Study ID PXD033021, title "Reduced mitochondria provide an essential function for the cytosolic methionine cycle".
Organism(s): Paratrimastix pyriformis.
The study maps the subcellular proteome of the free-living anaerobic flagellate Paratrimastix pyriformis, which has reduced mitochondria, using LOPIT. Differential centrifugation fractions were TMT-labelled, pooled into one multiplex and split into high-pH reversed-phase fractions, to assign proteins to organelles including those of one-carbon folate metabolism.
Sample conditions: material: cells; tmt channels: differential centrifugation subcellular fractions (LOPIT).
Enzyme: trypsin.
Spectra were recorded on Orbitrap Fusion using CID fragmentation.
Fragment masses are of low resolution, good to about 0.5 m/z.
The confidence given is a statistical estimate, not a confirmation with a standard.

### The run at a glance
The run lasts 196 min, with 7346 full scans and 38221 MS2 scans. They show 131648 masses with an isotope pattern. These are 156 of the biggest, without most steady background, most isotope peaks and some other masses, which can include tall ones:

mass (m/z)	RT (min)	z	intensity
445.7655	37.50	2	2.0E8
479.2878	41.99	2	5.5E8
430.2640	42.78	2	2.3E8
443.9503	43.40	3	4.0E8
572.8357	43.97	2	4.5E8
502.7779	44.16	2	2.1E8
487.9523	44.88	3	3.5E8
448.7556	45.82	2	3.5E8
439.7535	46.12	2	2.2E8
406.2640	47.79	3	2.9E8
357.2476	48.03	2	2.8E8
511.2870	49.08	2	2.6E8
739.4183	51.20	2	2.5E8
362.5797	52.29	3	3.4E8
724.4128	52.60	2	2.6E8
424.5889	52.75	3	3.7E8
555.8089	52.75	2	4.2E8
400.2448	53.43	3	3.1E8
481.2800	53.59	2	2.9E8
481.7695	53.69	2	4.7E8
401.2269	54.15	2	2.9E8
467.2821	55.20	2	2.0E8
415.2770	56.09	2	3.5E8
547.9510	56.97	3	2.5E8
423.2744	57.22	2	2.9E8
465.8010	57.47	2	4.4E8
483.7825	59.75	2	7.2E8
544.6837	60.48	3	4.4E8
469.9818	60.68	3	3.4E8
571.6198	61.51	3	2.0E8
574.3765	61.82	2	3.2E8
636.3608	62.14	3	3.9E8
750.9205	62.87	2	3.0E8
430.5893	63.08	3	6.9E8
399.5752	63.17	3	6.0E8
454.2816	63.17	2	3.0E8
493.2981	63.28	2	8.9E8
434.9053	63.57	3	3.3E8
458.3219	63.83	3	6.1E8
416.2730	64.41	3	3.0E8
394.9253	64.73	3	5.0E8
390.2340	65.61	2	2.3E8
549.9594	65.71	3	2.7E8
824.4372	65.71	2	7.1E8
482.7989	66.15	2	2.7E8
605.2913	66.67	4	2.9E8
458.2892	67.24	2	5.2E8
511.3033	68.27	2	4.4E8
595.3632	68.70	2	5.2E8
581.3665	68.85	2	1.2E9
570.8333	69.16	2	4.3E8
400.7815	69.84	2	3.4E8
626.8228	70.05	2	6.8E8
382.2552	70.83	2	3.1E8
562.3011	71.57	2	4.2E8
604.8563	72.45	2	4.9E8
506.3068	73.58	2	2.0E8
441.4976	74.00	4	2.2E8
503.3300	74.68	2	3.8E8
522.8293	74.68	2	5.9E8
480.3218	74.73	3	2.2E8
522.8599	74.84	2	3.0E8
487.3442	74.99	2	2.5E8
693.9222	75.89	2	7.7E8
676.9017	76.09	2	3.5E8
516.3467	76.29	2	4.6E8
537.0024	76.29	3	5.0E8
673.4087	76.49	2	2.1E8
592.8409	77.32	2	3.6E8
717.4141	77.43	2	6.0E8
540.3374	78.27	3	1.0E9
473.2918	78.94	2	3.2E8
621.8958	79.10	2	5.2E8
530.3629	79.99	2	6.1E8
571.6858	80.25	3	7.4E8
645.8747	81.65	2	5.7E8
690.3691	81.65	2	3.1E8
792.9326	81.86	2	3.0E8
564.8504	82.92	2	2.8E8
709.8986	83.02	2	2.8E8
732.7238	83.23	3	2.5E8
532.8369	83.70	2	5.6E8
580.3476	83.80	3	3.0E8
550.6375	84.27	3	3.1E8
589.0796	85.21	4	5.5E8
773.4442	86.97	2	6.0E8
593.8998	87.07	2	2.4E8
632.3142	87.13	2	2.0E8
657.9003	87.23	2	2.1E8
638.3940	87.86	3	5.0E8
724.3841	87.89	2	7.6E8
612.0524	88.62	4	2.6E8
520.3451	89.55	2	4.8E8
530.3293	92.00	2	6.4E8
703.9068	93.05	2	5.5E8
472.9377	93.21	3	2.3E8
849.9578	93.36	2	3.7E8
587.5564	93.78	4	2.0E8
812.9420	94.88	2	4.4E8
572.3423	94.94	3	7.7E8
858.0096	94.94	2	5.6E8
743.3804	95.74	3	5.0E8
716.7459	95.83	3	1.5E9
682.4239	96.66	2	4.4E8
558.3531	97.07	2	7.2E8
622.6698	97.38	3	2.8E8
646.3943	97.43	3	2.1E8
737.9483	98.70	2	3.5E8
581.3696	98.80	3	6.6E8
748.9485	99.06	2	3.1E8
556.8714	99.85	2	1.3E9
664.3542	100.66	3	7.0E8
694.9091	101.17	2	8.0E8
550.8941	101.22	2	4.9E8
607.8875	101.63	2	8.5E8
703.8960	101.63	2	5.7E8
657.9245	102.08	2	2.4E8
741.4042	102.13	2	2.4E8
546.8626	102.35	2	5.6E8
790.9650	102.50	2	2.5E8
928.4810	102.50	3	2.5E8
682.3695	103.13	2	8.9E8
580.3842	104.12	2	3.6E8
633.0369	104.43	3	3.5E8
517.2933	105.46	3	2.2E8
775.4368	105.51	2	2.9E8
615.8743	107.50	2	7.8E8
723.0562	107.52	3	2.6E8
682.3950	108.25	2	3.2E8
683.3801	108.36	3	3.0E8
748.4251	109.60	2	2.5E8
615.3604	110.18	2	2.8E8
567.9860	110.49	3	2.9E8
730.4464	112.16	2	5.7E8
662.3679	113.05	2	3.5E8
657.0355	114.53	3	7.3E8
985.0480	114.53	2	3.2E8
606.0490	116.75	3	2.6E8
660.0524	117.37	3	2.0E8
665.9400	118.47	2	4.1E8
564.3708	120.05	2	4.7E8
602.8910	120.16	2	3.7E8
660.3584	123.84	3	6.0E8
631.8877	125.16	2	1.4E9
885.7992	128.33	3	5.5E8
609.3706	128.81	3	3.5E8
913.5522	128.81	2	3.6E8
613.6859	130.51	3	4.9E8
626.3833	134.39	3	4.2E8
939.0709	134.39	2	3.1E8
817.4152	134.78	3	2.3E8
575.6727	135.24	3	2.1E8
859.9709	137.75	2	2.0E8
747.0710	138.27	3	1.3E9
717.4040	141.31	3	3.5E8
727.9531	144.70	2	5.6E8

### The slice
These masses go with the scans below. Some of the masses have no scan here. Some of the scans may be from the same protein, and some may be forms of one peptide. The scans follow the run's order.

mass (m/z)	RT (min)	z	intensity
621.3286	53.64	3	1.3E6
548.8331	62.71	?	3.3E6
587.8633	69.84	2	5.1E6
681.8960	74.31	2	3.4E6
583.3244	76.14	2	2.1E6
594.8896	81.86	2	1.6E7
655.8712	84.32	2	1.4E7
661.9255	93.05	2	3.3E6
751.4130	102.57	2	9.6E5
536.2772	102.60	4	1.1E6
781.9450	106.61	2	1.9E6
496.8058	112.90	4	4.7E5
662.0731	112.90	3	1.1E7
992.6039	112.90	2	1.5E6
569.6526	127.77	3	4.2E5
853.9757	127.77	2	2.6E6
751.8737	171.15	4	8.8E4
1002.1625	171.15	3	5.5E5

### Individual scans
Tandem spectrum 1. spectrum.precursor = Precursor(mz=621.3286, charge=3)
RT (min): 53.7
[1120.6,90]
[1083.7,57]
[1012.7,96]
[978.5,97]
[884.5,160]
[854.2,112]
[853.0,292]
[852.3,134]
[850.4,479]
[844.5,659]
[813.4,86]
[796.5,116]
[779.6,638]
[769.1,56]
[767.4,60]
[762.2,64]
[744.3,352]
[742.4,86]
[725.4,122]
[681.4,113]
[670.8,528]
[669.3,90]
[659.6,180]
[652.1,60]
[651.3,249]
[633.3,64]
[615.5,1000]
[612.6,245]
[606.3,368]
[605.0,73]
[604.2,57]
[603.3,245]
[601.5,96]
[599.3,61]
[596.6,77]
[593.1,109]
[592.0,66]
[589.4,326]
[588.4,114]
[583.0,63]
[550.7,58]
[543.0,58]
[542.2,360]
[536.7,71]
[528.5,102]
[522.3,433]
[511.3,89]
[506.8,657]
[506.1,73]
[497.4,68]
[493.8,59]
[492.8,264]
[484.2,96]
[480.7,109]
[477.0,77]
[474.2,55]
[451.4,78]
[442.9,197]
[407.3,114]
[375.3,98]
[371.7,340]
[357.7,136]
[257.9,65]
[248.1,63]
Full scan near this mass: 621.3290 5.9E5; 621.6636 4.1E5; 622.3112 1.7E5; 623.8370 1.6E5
Putative IDs:
- (+229.16)-RQVEAAQAQEFAER - very high
Source protein: Ras-related protein Rab-1A (PAPYR_3718, A0ABQ8UNY9)
Matched peaks:
[1120.6,90] (y10)
[1083.7,57] (b8)
[1012.7,96] (b7)
[978.5,97] (y8)
[884.5,160] (b6)
[854.2,112] (none)
[853.0,292] (none)
[852.3,134] (none)
[850.4,479] (y7)
[844.5,659] (b13^2)
[813.4,86] (b5)
[796.5,116] (b5-17)
[779.6,638] (none)
[769.1,56] (none)
[767.4,60] (none)
[762.2,64] (none)
[744.3,352] (b11^2)
[742.4,86] (b4)
[725.4,122] (b4-17)
[681.4,113] (none)
[670.8,528] (b10^2)
[669.3,90] (none)
[659.6,180] (none)
[652.1,60] (y5+i)
[651.3,249] (y5)
[633.3,64] (y5-18)
[615.5,1000] (prec-18^3)
[612.6,245] (none)
[606.3,368] (b9^2)
[605.0,73] (none)
[604.2,57] (none)
[603.3,245] (none)
[601.5,96] (none)
[599.3,61] (none)
[596.6,77] (none)
[593.1,109] (none)
[592.0,66] (none)
[589.4,326] (none)
[588.4,114] (none)
[583.0,63] (none)
[550.7,58] (none)
[543.0,58] (none)
[542.2,360] (b8^2)
[536.7,71] (none)
[528.5,102] (none)
[522.3,433] (y4)
[511.3,89] (none)
[506.8,657] (b7^2)
[506.1,73] (none)
[497.4,68] (b2-17)
[493.8,59] (none)
[492.8,264] (none)
[484.2,96] (none)
[480.7,109] (none)
[477.0,77] (none)
[474.2,55] (none)
[451.4,78] (none)
[442.9,197] (b6^2)
[407.3,114] (b5^2)
[375.3,98] (y3)
[371.7,340] (b4^2)
[357.7,136] (none)
[257.9,65] (b2^2)
[248.1,63] (none)

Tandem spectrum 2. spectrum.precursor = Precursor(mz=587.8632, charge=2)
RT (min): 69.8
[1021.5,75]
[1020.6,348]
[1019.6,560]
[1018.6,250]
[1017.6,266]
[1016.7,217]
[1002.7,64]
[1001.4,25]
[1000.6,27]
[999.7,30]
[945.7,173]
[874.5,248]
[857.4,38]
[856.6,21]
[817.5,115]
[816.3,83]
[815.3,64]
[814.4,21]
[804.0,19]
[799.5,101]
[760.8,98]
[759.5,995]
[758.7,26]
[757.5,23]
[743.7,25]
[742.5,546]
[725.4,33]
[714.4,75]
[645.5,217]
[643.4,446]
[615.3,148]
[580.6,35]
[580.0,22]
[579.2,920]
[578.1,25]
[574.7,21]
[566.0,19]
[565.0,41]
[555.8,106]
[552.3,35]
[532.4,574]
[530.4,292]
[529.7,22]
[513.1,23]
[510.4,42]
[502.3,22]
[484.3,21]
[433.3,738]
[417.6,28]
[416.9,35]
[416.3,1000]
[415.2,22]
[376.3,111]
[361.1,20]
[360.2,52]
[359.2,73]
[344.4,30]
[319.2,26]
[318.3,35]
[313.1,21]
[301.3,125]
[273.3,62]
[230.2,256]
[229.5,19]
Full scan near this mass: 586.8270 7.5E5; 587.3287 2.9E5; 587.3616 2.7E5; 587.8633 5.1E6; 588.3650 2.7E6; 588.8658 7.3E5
Putative IDs:
- (+229.16)-ADNLVGK(+229.16) - very high
Source protein: 1-phosphatidylinositol-3-phosphate 5-kinase (PAPYR_8462, A0ABQ8UHQ3)
Matched peaks:
[1021.5,75] (none)
[1020.6,348] (none)
[1019.6,560] (none)
[1018.6,250] (none)
[1017.6,266] (none)
[1016.7,217] (none)
[1002.7,64] (none)
[1001.4,25] (none)
[1000.6,27] (none)
[999.7,30] (none)
[945.7,173] (none)
[874.5,248] (y6)
[857.4,38] (none)
[856.6,21] (y6-18)
[817.5,115] (none)
[816.3,83] (none)
[815.3,64] (none)
[814.4,21] (none)
[804.0,19] (none)
[799.5,101] (b6)
[760.8,98] (none)
[759.5,995] (y5)
[758.7,26] (none)
[757.5,23] (none)
[743.7,25] (none)
[742.5,546] (b5)
[725.4,33] (b5-17)
[714.4,75] (a5)
[645.5,217] (y4)
[643.4,446] (b4)
[615.3,148] (none)
[580.6,35] (none)
[580.0,22] (none)
[579.2,920] (prec-18^2)
[578.1,25] (none)
[574.7,21] (none)
[566.0,19] (none)
[565.0,41] (none)
[555.8,106] (none)
[552.3,35] (none)
[532.4,574] (y3)
[530.4,292] (b3)
[529.7,22] (none)
[513.1,23] (none)
[510.4,42] (none)
[502.3,22] (a3)
[484.3,21] (none)
[433.3,738] (y2)
[417.6,28] (none)
[416.9,35] (none)
[416.3,1000] (b2)
[415.2,22] (none)
[376.3,111] (y1)
[361.1,20] (none)
[360.2,52] (none)
[359.2,73] (y1-17)
[344.4,30] (none)
[319.2,26] (none)
[318.3,35] (none)
[313.1,21] (none)
[301.3,125] (b1)
[273.3,62] (a1)
[230.2,256] (none)
[229.5,19] (none)

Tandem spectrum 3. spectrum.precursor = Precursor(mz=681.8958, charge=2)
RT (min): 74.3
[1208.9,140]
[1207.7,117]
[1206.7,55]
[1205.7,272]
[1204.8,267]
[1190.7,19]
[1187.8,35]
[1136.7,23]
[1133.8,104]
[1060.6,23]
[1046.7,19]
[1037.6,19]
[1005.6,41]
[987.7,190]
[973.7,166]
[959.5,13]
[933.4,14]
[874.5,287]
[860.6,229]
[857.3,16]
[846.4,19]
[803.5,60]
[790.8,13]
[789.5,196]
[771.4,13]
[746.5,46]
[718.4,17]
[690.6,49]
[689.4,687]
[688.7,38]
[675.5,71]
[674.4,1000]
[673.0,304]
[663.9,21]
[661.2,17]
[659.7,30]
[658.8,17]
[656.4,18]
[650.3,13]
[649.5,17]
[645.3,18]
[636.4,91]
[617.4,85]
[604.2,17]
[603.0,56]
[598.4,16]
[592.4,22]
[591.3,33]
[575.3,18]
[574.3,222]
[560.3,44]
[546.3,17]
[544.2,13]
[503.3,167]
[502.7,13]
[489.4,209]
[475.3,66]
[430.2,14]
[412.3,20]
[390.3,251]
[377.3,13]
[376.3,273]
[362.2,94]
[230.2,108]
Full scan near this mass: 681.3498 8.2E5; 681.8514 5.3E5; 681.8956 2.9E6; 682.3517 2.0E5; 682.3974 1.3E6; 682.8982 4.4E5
Putative IDs:
- (+229.16)-C(+57.02)LADGGALK(+229.16) - very high
Source protein: Cathepsin B (PAPYR_1821, A0ABQ8URC7)
Matched peaks:
[1208.9,140] (none)
[1207.7,117] (none)
[1206.7,55] (none)
[1205.7,272] (none)
[1204.8,267] (none)
[1190.7,19] (none)
[1187.8,35] (none)
[1136.7,23] (none)
[1133.8,104] (none)
[1060.6,23] (none)
[1046.7,19] (none)
[1037.6,19] (none)
[1005.6,41] (none)
[987.7,190] (b8)
[973.7,166] (y8)
[959.5,13] (none)
[933.4,14] (none)
[874.5,287] (b7)
[860.6,229] (y7)
[857.3,16] (none)
[846.4,19] (none)
[803.5,60] (b6)
[790.8,13] (none)
[789.5,196] (y6)
[771.4,13] (none)
[746.5,46] (b5)
[718.4,17] (none)
[690.6,49] (b4+i)
[689.4,687] (b4)
[688.7,38] (none)
[675.5,71] (y5+i)
[674.4,1000] (y5)
[673.0,304] (prec-18^2)
[663.9,21] (none)
[661.2,17] (none)
[659.7,30] (none)
[658.8,17] (none)
[656.4,18] (none)
[650.3,13] (none)
[649.5,17] (none)
[645.3,18] (none)
[636.4,91] (none)
[617.4,85] (y4)
[604.2,17] (none)
[603.0,56] (none)
[598.4,16] (none)
[592.4,22] (none)
[591.3,33] (none)
[575.3,18] (b3+i)
[574.3,222] (b3)
[560.3,44] (y3)
[546.3,17] (none)
[544.2,13] (none)
[503.3,167] (b2)
[502.7,13] (none)
[489.4,209] (y2)
[475.3,66] (a2)
[430.2,14] (none)
[412.3,20] (none)
[390.3,251] (b1)
[377.3,13] (y1+i)
[376.3,273] (y1)
[362.2,94] (a1)
[230.2,108] (none)

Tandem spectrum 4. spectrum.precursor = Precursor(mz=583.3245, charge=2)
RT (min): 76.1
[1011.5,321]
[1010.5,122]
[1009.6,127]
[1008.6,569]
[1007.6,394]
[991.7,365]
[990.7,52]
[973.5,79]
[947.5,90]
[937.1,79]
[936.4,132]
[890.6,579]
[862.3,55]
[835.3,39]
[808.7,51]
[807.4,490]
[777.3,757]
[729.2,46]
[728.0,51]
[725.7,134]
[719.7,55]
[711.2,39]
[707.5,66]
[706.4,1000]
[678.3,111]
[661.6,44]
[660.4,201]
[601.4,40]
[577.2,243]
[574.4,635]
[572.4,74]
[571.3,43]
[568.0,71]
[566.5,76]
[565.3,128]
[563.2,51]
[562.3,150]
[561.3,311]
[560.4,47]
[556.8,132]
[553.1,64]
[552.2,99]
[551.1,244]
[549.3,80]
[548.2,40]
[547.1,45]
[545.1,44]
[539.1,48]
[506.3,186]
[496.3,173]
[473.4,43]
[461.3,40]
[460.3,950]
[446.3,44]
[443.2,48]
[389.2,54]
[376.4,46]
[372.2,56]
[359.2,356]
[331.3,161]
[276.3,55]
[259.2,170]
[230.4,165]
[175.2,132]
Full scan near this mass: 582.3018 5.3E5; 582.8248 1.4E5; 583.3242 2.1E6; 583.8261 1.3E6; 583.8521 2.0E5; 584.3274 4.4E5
Putative IDs:
- (+229.16)-EFAEAITR - very high
Source protein: UDP-glycosyltransferase TURAN (PAPYR_6104, A0ABQ8ULF1)
Matched peaks:
[1011.5,321] (none)
[1010.5,122] (none)
[1009.6,127] (none)
[1008.6,569] (none)
[1007.6,394] (none)
[991.7,365] (none)
[990.7,52] (none)
[973.5,79] (b7-18)
[947.5,90] (none)
[937.1,79] (none)
[936.4,132] (none)
[890.6,579] (b6)
[862.3,55] (none)
[835.3,39] (none)
[808.7,51] (none)
[807.4,490] (y7)
[777.3,757] (b5)
[729.2,46] (none)
[728.0,51] (none)
[725.7,134] (none)
[719.7,55] (none)
[711.2,39] (none)
[707.5,66] (b4+i)
[706.4,1000] (b4)
[678.3,111] (a4)
[661.6,44] (none)
[660.4,201] (y6)
[601.4,40] (none)
[577.2,243] (b3)
[574.4,635] (prec-18^2)
[572.4,74] (y5-17)
[571.3,43] (y5-18)
[568.0,71] (none)
[566.5,76] (none)
[565.3,128] (none)
[563.2,51] (none)
[562.3,150] (none)
[561.3,311] (none)
[560.4,47] (none)
[556.8,132] (none)
[553.1,64] (none)
[552.2,99] (none)
[551.1,244] (none)
[549.3,80] (a3)
[548.2,40] (none)
[547.1,45] (none)
[545.1,44] (none)
[539.1,48] (none)
[506.3,186] (b2)
[496.3,173] (none)
[473.4,43] (none)
[461.3,40] (y4+i)
[460.3,950] (y4)
[446.3,44] (none)
[443.2,48] (y4-17)
[389.2,54] (y3)
[376.4,46] (none)
[372.2,56] (y3-17)
[359.2,356] (b1)
[331.3,161] (a1)
[276.3,55] (y2)
[259.2,170] (y2-17)
[230.4,165] (none)
[175.2,132] (y1)

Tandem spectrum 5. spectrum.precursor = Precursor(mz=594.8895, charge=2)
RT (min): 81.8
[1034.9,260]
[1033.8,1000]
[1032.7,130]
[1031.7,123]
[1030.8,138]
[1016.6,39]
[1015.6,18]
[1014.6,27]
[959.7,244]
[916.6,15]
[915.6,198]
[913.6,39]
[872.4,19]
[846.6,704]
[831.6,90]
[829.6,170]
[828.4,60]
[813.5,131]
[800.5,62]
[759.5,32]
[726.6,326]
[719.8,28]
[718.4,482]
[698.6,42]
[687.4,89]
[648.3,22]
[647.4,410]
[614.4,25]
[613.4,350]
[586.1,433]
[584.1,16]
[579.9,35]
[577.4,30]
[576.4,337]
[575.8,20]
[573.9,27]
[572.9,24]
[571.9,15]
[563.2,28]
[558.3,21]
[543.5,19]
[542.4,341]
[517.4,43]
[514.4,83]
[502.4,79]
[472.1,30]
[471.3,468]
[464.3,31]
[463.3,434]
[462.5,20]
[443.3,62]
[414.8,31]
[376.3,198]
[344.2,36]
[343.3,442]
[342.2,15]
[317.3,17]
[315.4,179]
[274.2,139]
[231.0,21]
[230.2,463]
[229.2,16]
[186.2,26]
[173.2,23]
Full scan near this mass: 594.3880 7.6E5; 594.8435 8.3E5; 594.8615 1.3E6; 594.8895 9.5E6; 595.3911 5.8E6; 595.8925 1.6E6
Putative IDs:
- (+229.16)-LQAALSK(+229.16) - very high
Source protein: 26S proteasome regulatory subunit 6B (PAPYR_3139, A0ABQ8UPX1)
Matched peaks:
[1034.9,260] (none)
[1033.8,1000] (none)
[1032.7,130] (none)
[1031.7,123] (none)
[1030.8,138] (none)
[1016.6,39] (none)
[1015.6,18] (none)
[1014.6,27] (none)
[959.7,244] (none)
[916.6,15] (none)
[915.6,198] (none)
[913.6,39] (none)
[872.4,19] (none)
[846.6,704] (y6)
[831.6,90] (none)
[829.6,170] (y6-17)
[828.4,60] (none)
[813.5,131] (b6)
[800.5,62] (none)
[759.5,32] (none)
[726.6,326] (b5)
[719.8,28] (none)
[718.4,482] (y5)
[698.6,42] (a5)
[687.4,89] (none)
[648.3,22] (y4+i)
[647.4,410] (y4)
[614.4,25] (b4+i)
[613.4,350] (b4)
[586.1,433] (prec-18^2)
[584.1,16] (none)
[579.9,35] (none)
[577.4,30] (y3+i)
[576.4,337] (y3)
[575.8,20] (none)
[573.9,27] (none)
[572.9,24] (none)
[571.9,15] (none)
[563.2,28] (none)
[558.3,21] (none)
[543.5,19] (b3+i)
[542.4,341] (b3)
[517.4,43] (none)
[514.4,83] (a3)
[502.4,79] (none)
[472.1,30] (none)
[471.3,468] (b2)
[464.3,31] (y2+i)
[463.3,434] (y2)
[462.5,20] (none)
[443.3,62] (a2)
[414.8,31] (y6-18^2)
[376.3,198] (y1)
[344.2,36] (none)
[343.3,442] (b1)
[342.2,15] (none)
[317.3,17] (none)
[315.4,179] (a1 or y4-18^2)
[274.2,139] (none)
[231.0,21] (none)
[230.2,463] (none)
[229.2,16] (none)
[186.2,26] (none)
[173.2,23] (none)

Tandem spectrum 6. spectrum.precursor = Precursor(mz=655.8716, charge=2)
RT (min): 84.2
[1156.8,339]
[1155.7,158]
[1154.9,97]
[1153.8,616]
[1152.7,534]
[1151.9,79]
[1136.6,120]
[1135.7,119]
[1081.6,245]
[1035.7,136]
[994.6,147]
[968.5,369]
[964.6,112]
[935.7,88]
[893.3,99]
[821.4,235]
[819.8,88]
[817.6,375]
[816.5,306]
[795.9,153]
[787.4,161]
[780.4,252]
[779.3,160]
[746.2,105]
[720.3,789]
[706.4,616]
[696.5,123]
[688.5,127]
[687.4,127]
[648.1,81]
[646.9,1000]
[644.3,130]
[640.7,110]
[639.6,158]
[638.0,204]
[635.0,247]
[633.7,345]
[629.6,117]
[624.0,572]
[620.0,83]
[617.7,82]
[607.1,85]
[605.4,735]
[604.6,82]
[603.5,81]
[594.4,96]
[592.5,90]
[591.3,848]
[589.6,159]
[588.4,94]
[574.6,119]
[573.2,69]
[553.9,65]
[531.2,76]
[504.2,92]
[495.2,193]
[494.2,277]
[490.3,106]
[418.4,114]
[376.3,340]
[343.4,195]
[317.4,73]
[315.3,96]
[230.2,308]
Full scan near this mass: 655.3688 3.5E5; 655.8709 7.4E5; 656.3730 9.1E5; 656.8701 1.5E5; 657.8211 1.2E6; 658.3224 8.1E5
Putative IDs:
- (+229.16)-LFDDSQK(+229.16) - very high
Source protein: 26S proteasome regulatory subunit 6B (PAPYR_3139, A0ABQ8UPX1)
Matched peaks:
[1156.8,339] (none)
[1155.7,158] (none)
[1154.9,97] (none)
[1153.8,616] (none)
[1152.7,534] (none)
[1151.9,79] (none)
[1136.6,120] (none)
[1135.7,119] (none)
[1081.6,245] (none)
[1035.7,136] (none)
[994.6,147] (none)
[968.5,369] (y6)
[964.6,112] (none)
[935.7,88] (none)
[893.3,99] (none)
[821.4,235] (y5)
[819.8,88] (none)
[817.6,375] (none)
[816.5,306] (none)
[795.9,153] (none)
[787.4,161] (none)
[780.4,252] (none)
[779.3,160] (none)
[746.2,105] (none)
[720.3,789] (b4)
[706.4,616] (y4)
[696.5,123] (none)
[688.5,127] (none)
[687.4,127] (none)
[648.1,81] (none)
[646.9,1000] (prec-18^2)
[644.3,130] (none)
[640.7,110] (none)
[639.6,158] (none)
[638.0,204] (none)
[635.0,247] (none)
[633.7,345] (none)
[629.6,117] (none)
[624.0,572] (none)
[620.0,83] (none)
[617.7,82] (none)
[607.1,85] (none)
[605.4,735] (b3)
[604.6,82] (none)
[603.5,81] (none)
[594.4,96] (none)
[592.5,90] (y3+i)
[591.3,848] (y3)
[589.6,159] (none)
[588.4,94] (none)
[574.6,119] (none)
[573.2,69] (none)
[553.9,65] (none)
[531.2,76] (none)
[504.2,92] (y2)
[495.2,193] (none)
[494.2,277] (none)
[490.3,106] (b2)
[418.4,114] (none)
[376.3,340] (y1)
[343.4,195] (b1)
[317.4,73] (none)
[315.3,96] (a1)
[230.2,308] (none)

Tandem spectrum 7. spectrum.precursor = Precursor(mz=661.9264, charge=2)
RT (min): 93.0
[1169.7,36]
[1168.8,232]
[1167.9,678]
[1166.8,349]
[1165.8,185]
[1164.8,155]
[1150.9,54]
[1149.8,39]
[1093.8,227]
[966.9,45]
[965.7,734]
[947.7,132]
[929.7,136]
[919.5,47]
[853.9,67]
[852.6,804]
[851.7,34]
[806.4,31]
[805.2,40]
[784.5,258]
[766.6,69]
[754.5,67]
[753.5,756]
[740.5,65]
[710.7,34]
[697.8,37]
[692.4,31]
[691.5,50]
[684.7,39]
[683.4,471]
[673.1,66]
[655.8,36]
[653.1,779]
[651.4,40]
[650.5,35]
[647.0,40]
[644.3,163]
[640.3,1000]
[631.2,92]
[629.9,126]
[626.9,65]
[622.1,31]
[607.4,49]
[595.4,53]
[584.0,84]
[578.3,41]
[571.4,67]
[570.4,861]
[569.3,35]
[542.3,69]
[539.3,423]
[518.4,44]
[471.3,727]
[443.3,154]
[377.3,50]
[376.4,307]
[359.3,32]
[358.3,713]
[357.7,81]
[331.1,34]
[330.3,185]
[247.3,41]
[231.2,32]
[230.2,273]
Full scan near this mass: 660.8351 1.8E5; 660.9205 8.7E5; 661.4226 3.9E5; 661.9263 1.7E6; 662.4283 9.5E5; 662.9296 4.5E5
Putative IDs:
- (+229.16)-QIVLTYK(+229.16) - very high
Source protein: CBS domain-containing protein (PAPYR_13474, A0ABQ8U091)
Matched peaks:
[1169.7,36] (none)
[1168.8,232] (none)
[1167.9,678] (none)
[1166.8,349] (none)
[1165.8,185] (none)
[1164.8,155] (none)
[1150.9,54] (none)
[1149.8,39] (none)
[1093.8,227] (none)
[966.9,45] (y6+i)
[965.7,734] (y6)
[947.7,132] (b6)
[929.7,136] (b6-18)
[919.5,47] (none)
[853.9,67] (none)
[852.6,804] (y5)
[851.7,34] (none)
[806.4,31] (none)
[805.2,40] (none)
[784.5,258] (b5)
[766.6,69] (b5-18)
[754.5,67] (y4+i)
[753.5,756] (y4)
[740.5,65] (none)
[710.7,34] (none)
[697.8,37] (none)
[692.4,31] (none)
[691.5,50] (none)
[684.7,39] (none)
[683.4,471] (b4)
[673.1,66] (none)
[655.8,36] (none)
[653.1,779] (prec-18^2)
[651.4,40] (none)
[650.5,35] (none)
[647.0,40] (none)
[644.3,163] (none)
[640.3,1000] (y3)
[631.2,92] (none)
[629.9,126] (none)
[626.9,65] (none)
[622.1,31] (none)
[607.4,49] (none)
[595.4,53] (none)
[584.0,84] (none)
[578.3,41] (none)
[571.4,67] (b3+i)
[570.4,861] (b3)
[569.3,35] (none)
[542.3,69] (none)
[539.3,423] (y2)
[518.4,44] (none)
[471.3,727] (b2)
[443.3,154] (a2)
[377.3,50] (none)
[376.4,307] (y1)
[359.3,32] (none)
[358.3,713] (b1 or y1-18)
[357.7,81] (none)
[331.1,34] (none)
[330.3,185] (a1)
[247.3,41] (none)
[231.2,32] (none)
[230.2,273] (none)

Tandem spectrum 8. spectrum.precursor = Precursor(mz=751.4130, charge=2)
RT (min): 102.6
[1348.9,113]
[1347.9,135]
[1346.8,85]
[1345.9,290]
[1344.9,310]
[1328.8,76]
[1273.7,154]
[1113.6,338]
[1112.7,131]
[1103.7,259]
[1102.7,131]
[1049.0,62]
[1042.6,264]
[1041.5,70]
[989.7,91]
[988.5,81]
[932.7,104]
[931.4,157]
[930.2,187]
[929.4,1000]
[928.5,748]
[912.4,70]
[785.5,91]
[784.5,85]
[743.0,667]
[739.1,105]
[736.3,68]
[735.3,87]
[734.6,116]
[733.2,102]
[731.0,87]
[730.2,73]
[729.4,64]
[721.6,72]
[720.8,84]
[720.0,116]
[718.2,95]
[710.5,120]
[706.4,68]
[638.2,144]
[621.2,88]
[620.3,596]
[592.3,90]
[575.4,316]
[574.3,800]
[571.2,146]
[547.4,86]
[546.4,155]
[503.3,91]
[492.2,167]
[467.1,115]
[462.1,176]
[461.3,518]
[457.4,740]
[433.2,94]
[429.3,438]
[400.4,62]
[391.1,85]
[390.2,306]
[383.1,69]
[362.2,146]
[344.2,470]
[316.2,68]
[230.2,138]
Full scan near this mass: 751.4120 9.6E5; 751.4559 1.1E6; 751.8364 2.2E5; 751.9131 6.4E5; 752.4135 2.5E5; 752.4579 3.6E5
Putative IDs:
- (+229.16)-C(+57.02)ALPLFGNPQR - high
Source protein: UDP-glycosyltransferase TURAN (PAPYR_6104, A0ABQ8ULF1)
Matched peaks:
[1348.9,113] (none)
[1347.9,135] (none)
[1346.8,85] (none)
[1345.9,290] (none)
[1344.9,310] (none)
[1328.8,76] (none)
[1273.7,154] (none)
[1113.6,338] (none)
[1112.7,131] (y10)
[1103.7,259] (none)
[1102.7,131] (b8)
[1049.0,62] (none)
[1042.6,264] (none)
[1041.5,70] (y9)
[989.7,91] (none)
[988.5,81] (b7)
[932.7,104] (none)
[931.4,157] (none)
[930.2,187] (none)
[929.4,1000] (none)
[928.5,748] (y8)
[912.4,70] (none)
[785.5,91] (none)
[784.5,85] (b5)
[743.0,667] (none)
[739.1,105] (none)
[736.3,68] (none)
[735.3,87] (none)
[734.6,116] (none)
[733.2,102] (none)
[731.0,87] (none)
[730.2,73] (none)
[729.4,64] (none)
[721.6,72] (none)
[720.8,84] (none)
[720.0,116] (none)
[718.2,95] (y6)
[710.5,120] (none)
[706.4,68] (none)
[638.2,144] (none)
[621.2,88] (none)
[620.3,596] (none)
[592.3,90] (none)
[575.4,316] (b3+i)
[574.3,800] (b3)
[571.2,146] (y5)
[547.4,86] (none)
[546.4,155] (a3)
[503.3,91] (none)
[492.2,167] (none)
[467.1,115] (none)
[462.1,176] (b2+i)
[461.3,518] (b2)
[457.4,740] (none)
[433.2,94] (a2)
[429.3,438] (none)
[400.4,62] (none)
[391.1,85] (b1+i)
[390.2,306] (b1)
[383.1,69] (y3-17)
[362.2,146] (a1)
[344.2,470] (none)
[316.2,68] (none)
[230.2,138] (none)

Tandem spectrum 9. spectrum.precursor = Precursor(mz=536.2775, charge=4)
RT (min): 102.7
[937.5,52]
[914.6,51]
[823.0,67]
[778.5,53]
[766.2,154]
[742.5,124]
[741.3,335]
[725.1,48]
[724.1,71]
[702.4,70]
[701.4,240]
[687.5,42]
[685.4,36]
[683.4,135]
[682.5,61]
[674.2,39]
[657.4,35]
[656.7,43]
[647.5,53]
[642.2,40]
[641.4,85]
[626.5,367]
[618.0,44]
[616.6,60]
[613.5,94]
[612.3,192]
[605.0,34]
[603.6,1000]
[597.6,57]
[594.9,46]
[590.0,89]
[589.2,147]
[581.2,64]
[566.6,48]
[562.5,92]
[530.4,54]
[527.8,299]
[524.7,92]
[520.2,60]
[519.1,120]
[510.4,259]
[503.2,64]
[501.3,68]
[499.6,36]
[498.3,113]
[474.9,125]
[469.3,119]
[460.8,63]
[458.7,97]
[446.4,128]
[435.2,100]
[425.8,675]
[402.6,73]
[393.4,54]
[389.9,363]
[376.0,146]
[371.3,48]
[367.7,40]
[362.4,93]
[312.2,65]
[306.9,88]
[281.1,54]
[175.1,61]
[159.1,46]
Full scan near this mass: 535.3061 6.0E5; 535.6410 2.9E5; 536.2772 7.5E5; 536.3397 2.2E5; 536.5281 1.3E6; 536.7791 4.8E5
Putative IDs:
- (+229.16)-FYTHIGAWPVENWHR - very high
Source protein: 1-phosphatidylinositol-3-phosphate 5-kinase (PAPYR_8462, A0ABQ8UHQ3)
Matched peaks:
[937.5,52] (y7)
[914.6,51] (none)
[823.0,67] (b12^2)
[778.5,53] (b4)
[766.2,154] (b11^2)
[742.5,124] (y5+i)
[741.3,335] (y5)
[725.1,48] (none)
[724.1,71] (none)
[702.4,70] (none)
[701.4,240] (b10^2)
[687.5,42] (none)
[685.4,36] (none)
[683.4,135] (none)
[682.5,61] (none)
[674.2,39] (none)
[657.4,35] (none)
[656.7,43] (none)
[647.5,53] (none)
[642.2,40] (b3+i)
[641.4,85] (b3)
[626.5,367] (y10^2)
[618.0,44] (none)
[616.6,60] (none)
[613.5,94] (none)
[612.3,192] (y4)
[605.0,34] (none)
[603.6,1000] (b8^2)
[597.6,57] (none)
[594.9,46] (none)
[590.0,89] (none)
[589.2,147] (none)
[581.2,64] (none)
[566.6,48] (none)
[562.5,92] (y8^2)
[530.4,54] (none)
[527.8,299] (none)
[524.7,92] (none)
[520.2,60] (none)
[519.1,120] (none)
[510.4,259] (b7^2)
[503.2,64] (none)
[501.3,68] (none)
[499.6,36] (none)
[498.3,113] (y3)
[474.9,125] (b6^2)
[469.3,119] (y7^2)
[460.8,63] (none)
[458.7,97] (none)
[446.4,128] (b5^2)
[435.2,100] (none)
[425.8,675] (none)
[402.6,73] (none)
[393.4,54] (none)
[389.9,363] (b4^2)
[376.0,146] (none)
[371.3,48] (none)
[367.7,40] (none)
[362.4,93] (none)
[312.2,65] (y2)
[306.9,88] (y4^2)
[281.1,54] (none)
[175.1,61] (y1)
[159.1,46] (W immonium)

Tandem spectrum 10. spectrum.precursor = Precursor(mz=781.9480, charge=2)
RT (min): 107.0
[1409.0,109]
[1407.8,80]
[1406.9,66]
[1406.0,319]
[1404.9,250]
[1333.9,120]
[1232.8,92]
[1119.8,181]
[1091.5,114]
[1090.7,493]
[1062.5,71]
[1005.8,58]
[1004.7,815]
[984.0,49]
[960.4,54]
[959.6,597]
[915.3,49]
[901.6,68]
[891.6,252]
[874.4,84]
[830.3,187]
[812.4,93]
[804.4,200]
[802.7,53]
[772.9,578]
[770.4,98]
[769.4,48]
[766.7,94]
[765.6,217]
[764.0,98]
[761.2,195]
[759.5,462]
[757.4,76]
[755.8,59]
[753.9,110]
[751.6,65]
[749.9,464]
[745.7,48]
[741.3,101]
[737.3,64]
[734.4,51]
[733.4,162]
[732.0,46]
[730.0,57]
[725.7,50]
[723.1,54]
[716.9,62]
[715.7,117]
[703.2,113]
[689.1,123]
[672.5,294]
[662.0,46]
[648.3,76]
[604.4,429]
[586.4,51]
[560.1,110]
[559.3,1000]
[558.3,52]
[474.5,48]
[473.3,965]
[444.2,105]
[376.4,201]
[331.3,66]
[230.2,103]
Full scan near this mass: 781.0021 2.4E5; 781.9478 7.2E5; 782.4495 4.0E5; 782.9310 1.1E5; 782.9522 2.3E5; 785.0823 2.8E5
Putative IDs:
- (+229.16)-TLDLSAEMPK(+229.16) - very high
Source protein: ELMOD3 protein (PAPYR_5868, A0ABQ8UGU4)
Matched peaks:
[1409.0,109] (none)
[1407.8,80] (none)
[1406.9,66] (none)
[1406.0,319] (none)
[1404.9,250] (none)
[1333.9,120] (none)
[1232.8,92] (y9)
[1119.8,181] (y8)
[1091.5,114] (b8+i)
[1090.7,493] (b8)
[1062.5,71] (none)
[1005.8,58] (y7+i)
[1004.7,815] (y7)
[984.0,49] (none)
[960.4,54] (none)
[959.6,597] (b7)
[915.3,49] (none)
[901.6,68] (none)
[891.6,252] (y6)
[874.4,84] (y6-17)
[830.3,187] (b6)
[812.4,93] (b6-18)
[804.4,200] (y5)
[802.7,53] (a6)
[772.9,578] (prec-18^2)
[770.4,98] (none)
[769.4,48] (none)
[766.7,94] (none)
[765.6,217] (none)
[764.0,98] (none)
[761.2,195] (none)
[759.5,462] (b5)
[757.4,76] (none)
[755.8,59] (none)
[753.9,110] (none)
[751.6,65] (none)
[749.9,464] (none)
[745.7,48] (none)
[741.3,101] (b5-18)
[737.3,64] (none)
[734.4,51] (y4+i)
[733.4,162] (y4)
[732.0,46] (none)
[730.0,57] (none)
[725.7,50] (none)
[723.1,54] (none)
[716.9,62] (none)
[715.7,117] (none)
[703.2,113] (none)
[689.1,123] (none)
[672.5,294] (b4)
[662.0,46] (none)
[648.3,76] (none)
[604.4,429] (y3)
[586.4,51] (y3-18)
[560.1,110] (none)
[559.3,1000] (b3)
[558.3,52] (none)
[474.5,48] (y2+i)
[473.3,965] (y2)
[444.2,105] (b2)
[376.4,201] (y1)
[331.3,66] (b1)
[230.2,103] (none)

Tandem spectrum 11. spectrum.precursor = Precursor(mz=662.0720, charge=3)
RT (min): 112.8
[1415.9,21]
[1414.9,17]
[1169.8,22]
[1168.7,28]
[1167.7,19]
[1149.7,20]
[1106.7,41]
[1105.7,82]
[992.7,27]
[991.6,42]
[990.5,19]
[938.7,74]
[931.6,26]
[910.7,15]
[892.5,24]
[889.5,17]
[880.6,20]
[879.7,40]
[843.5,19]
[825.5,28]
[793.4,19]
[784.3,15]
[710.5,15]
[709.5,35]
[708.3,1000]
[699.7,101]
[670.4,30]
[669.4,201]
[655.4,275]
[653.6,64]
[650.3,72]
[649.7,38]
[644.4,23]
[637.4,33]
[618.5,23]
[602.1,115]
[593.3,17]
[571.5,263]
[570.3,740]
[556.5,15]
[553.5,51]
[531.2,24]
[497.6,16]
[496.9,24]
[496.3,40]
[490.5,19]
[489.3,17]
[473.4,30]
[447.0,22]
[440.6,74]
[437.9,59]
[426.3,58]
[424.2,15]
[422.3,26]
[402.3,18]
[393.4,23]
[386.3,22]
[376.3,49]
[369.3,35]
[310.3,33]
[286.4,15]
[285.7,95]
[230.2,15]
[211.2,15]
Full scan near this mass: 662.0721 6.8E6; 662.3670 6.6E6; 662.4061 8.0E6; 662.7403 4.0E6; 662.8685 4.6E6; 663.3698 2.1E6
Putative IDs:
- (+229.16)-PVPNPSAVNPLVPPK(+229.16) - very high
Source protein: Ras-related protein Rab-1A (PAPYR_3718, A0ABQ8UNY9)
Matched peaks:
[1415.9,21] (none)
[1414.9,17] (b12)
[1169.8,22] (none)
[1168.7,28] (none)
[1167.7,19] (none)
[1149.7,20] (none)
[1106.7,41] (b9+i)
[1105.7,82] (b9)
[992.7,27] (b8+i)
[991.6,42] (b8)
[990.5,19] (none)
[938.7,74] (none)
[931.6,26] (none)
[910.7,15] (none)
[892.5,24] (b7)
[889.5,17] (none)
[880.6,20] (y6+i)
[879.7,40] (y6)
[843.5,19] (none)
[825.5,28] (none)
[793.4,19] (none)
[784.3,15] (none)
[710.5,15] (none)
[709.5,35] (none)
[708.3,1000] (b12^2)
[699.7,101] (none)
[670.4,30] (y4+i)
[669.4,201] (y4)
[655.4,275] (none)
[653.6,64] (none)
[650.3,72] (none)
[649.7,38] (none)
[644.4,23] (none)
[637.4,33] (b4)
[618.5,23] (none)
[602.1,115] (b10^2)
[593.3,17] (none)
[571.5,263] (y3+i)
[570.3,740] (y3)
[556.5,15] (none)
[553.5,51] (none)
[531.2,24] (none)
[497.6,16] (none)
[496.9,24] (none)
[496.3,40] (b8^2)
[490.5,19] (none)
[489.3,17] (none)
[473.4,30] (y2)
[447.0,22] (b7^2)
[440.6,74] (none)
[437.9,59] (b7-18^2)
[426.3,58] (b2)
[424.2,15] (none)
[422.3,26] (none)
[402.3,18] (none)
[393.4,23] (none)
[386.3,22] (none)
[376.3,49] (y1)
[369.3,35] (none)
[310.3,33] (none)
[286.4,15] (none)
[285.7,95] (y3^2)
[230.2,15] (none)
[211.2,15] (none)

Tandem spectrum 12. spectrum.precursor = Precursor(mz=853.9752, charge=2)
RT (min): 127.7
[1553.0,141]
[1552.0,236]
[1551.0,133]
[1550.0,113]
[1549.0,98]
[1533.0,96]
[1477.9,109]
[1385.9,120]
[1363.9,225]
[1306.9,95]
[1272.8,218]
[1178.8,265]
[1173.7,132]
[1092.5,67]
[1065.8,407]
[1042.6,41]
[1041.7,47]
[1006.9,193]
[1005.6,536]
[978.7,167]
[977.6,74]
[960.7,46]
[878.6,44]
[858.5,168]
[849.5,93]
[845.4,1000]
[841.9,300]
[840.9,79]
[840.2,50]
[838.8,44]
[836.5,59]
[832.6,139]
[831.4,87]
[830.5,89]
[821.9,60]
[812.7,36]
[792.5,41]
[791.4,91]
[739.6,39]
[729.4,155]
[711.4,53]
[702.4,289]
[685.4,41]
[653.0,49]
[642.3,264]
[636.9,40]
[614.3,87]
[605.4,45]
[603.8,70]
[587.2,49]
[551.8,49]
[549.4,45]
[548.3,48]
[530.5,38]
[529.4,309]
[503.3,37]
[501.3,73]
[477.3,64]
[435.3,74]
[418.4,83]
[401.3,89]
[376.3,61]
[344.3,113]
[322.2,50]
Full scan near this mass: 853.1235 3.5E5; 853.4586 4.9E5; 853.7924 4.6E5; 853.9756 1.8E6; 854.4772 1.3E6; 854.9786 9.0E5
Putative IDs:
- (+229.16)-NGQLSEFPAVIFR - very high
Source protein: 1-phosphatidylinositol-3-phosphate 5-kinase (PAPYR_8462, A0ABQ8UHQ3)
Matched peaks:
[1553.0,141] (none)
[1552.0,236] (none)
[1551.0,133] (none)
[1550.0,113] (none)
[1549.0,98] (none)
[1533.0,96] (b12)
[1477.9,109] (none)
[1385.9,120] (b11)
[1363.9,225] (y12)
[1306.9,95] (y11)
[1272.8,218] (b10)
[1178.8,265] (y10)
[1173.7,132] (b9)
[1092.5,67] (none)
[1065.8,407] (y9)
[1042.6,41] (none)
[1041.7,47] (none)
[1006.9,193] (none)
[1005.6,536] (b7)
[978.7,167] (y8)
[977.6,74] (a7)
[960.7,46] (y8-18)
[878.6,44] (none)
[858.5,168] (b6)
[849.5,93] (y7)
[845.4,1000] (prec-18^2)
[841.9,300] (none)
[840.9,79] (none)
[840.2,50] (none)
[838.8,44] (none)
[836.5,59] (none)
[832.6,139] (y7-17)
[831.4,87] (none)
[830.5,89] (a6)
[821.9,60] (none)
[812.7,36] (none)
[792.5,41] (none)
[791.4,91] (none)
[739.6,39] (none)
[729.4,155] (b5)
[711.4,53] (b5-18)
[702.4,289] (y6)
[685.4,41] (y6-17)
[653.0,49] (none)
[642.3,264] (b4)
[636.9,40] (none)
[614.3,87] (a4)
[605.4,45] (y5)
[603.8,70] (none)
[587.2,49] (none)
[551.8,49] (none)
[549.4,45] (none)
[548.3,48] (none)
[530.5,38] (b3+i)
[529.4,309] (b3)
[503.3,37] (none)
[501.3,73] (a3)
[477.3,64] (none)
[435.3,74] (y3)
[418.4,83] (y3-17)
[401.3,89] (b2)
[376.3,61] (none)
[344.3,113] (b1)
[322.2,50] (y2)

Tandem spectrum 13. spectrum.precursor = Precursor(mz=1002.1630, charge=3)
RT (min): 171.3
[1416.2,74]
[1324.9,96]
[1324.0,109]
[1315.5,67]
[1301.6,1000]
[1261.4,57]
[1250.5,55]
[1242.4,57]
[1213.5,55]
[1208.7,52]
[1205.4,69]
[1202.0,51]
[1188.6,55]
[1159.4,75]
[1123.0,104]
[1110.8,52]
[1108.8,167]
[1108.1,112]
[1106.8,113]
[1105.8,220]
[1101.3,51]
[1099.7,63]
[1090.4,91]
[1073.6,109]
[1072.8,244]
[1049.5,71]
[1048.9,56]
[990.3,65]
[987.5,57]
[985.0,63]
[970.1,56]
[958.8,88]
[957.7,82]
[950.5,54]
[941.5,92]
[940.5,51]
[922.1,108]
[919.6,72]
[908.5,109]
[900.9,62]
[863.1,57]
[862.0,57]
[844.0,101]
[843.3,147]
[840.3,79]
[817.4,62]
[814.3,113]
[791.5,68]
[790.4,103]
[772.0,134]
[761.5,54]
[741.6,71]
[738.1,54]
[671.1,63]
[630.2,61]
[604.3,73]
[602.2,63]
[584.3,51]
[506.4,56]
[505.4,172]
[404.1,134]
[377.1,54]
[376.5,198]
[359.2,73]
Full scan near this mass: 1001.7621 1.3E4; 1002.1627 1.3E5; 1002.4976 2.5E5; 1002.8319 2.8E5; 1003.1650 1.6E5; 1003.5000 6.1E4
Putative IDs:
- (+42.01)-METPTSTAPATAVAASAAEVGEEWVEK(+229.16) - very high
Source protein: tRNA (guanine(37)-N1)-methyltransferase (PAPYR_1245, A0ABQ8USH8)
Matched peaks:
[1416.2,74] (y26^2)
[1324.9,96] (none)
[1324.0,109] (none)
[1315.5,67] (none)
[1301.6,1000] (y24^2)
[1261.4,57] (none)
[1250.5,55] (none)
[1242.4,57] (none)
[1213.5,55] (none)
[1208.7,52] (none)
[1205.4,69] (none)
[1202.0,51] (none)
[1188.6,55] (none)
[1159.4,75] (none)
[1123.0,104] (none)
[1110.8,52] (none)
[1108.8,167] (none)
[1108.1,112] (b23^2 or y20^2)
[1106.8,113] (y7+i)
[1105.8,220] (y7)
[1101.3,51] (none)
[1099.7,63] (none)
[1090.4,91] (none)
[1073.6,109] (none)
[1072.8,244] (y19^2)
[1049.5,71] (none)
[1048.9,56] (none)
[990.3,65] (none)
[987.5,57] (none)
[985.0,63] (none)
[970.1,56] (b21-18^2)
[958.8,88] (none)
[957.7,82] (none)
[950.5,54] (none)
[941.5,92] (b20-18^2 or b9-17)
[940.5,51] (b9-18)
[922.1,108] (none)
[919.6,72] (y5)
[908.5,109] (none)
[900.9,62] (none)
[863.1,57] (none)
[862.0,57] (none)
[844.0,101] (y14-18^2)
[843.3,147] (b8-18)
[840.3,79] (none)
[817.4,62] (y13^2)
[814.3,113] (none)
[791.5,68] (none)
[790.4,103] (b7 or y4)
[772.0,134] (none)
[761.5,54] (none)
[741.6,71] (none)
[738.1,54] (none)
[671.1,63] (none)
[630.2,61] (none)
[604.3,73] (none)
[602.2,63] (b5)
[584.3,51] (b5-18)
[506.4,56] (y2+i)
[505.4,172] (y2)
[404.1,134] (b3)
[377.1,54] (none)
[376.5,198] (y1)
[359.2,73] (none)

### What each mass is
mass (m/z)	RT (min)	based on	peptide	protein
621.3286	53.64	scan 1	(+229.16)-RQVEAAQAQEFAER	Ras-related protein Rab-1A (A0ABQ8UNY9)
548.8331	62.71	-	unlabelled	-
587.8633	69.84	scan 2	(+229.16)-ADNLVGK(+229.16)	1-phosphatidylinositol-3-phosphate 5-kinase (A0ABQ8UHQ3)
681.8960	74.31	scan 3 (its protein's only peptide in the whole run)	(+229.16)-C(+57.02)LADGGALK(+229.16)	Cathepsin B (A0ABQ8URC7) (rests on one peptide)
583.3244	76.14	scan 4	(+229.16)-EFAEAITR	UDP-glycosyltransferase TURAN (A0ABQ8ULF1)
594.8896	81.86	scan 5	(+229.16)-LQAALSK(+229.16)	26S proteasome regulatory subunit 6B (A0ABQ8UPX1)
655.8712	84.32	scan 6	(+229.16)-LFDDSQK(+229.16)	26S proteasome regulatory subunit 6B (A0ABQ8UPX1)
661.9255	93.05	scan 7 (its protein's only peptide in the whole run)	(+229.16)-QIVLTYK(+229.16)	CBS domain-containing protein (A0ABQ8U091) (rests on one peptide)
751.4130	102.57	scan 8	(+229.16)-C(+57.02)ALPLFGNPQR	UDP-glycosyltransferase TURAN (A0ABQ8ULF1)
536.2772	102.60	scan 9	(+229.16)-FYTHIGAWPVENWHR	1-phosphatidylinositol-3-phosphate 5-kinase (A0ABQ8UHQ3)
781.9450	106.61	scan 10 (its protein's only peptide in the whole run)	(+229.16)-TLDLSAEMPK(+229.16)	ELMOD3 protein (A0ABQ8UGU4) (rests on one peptide)
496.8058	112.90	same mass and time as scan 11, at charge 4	(+229.16)-PVPNPSAVNPLVPPK(+229.16)	Ras-related protein Rab-1A (A0ABQ8UNY9)
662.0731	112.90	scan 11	(+229.16)-PVPNPSAVNPLVPPK(+229.16)	Ras-related protein Rab-1A (A0ABQ8UNY9)
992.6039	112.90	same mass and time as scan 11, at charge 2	(+229.16)-PVPNPSAVNPLVPPK(+229.16)	Ras-related protein Rab-1A (A0ABQ8UNY9)
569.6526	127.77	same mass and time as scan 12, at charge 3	(+229.16)-NGQLSEFPAVIFR	1-phosphatidylinositol-3-phosphate 5-kinase (A0ABQ8UHQ3)
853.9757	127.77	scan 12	(+229.16)-NGQLSEFPAVIFR	1-phosphatidylinositol-3-phosphate 5-kinase (A0ABQ8UHQ3)
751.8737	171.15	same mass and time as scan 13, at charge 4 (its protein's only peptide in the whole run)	(+42.01)-METPTSTAPATAVAASAAEVGEEWVEK(+229.16)	tRNA (guanine(37)-N1)-methyltransferase (A0ABQ8USH8) (rests on one peptide)
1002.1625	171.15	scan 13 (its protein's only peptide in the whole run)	(+42.01)-METPTSTAPATAVAASAAEVGEEWVEK(+229.16)	tRNA (guanine(37)-N1)-methyltransferase (A0ABQ8USH8) (rests on one peptide)

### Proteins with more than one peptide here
- Scans 1 and 11: 2 peptides of Ras-related protein Rab-1A (PAPYR_3718, A0ABQ8UNY9). These scans cover residues 128-141 and 180-194 of its 201 residues.
- Scans 2, 9 and 12: 3 peptides of 1-phosphatidylinositol-3-phosphate 5-kinase (PAPYR_8462, A0ABQ8UHQ3). These scans cover residues 2397-2409, 2468-2474 and 2552-2566 of its 2588 residues.
- Scans 4 and 8: 2 peptides of UDP-glycosyltransferase TURAN (PAPYR_6104, A0ABQ8ULF1). These scans cover residues 462-469 and 483-493 of its 505 residues.
- Scans 5 and 6: 2 peptides of 26S proteasome regulatory subunit 6B (PAPYR_3139, A0ABQ8UPX1). These scans cover residues 1515-1521 and 1955-1961 of its 2317 residues.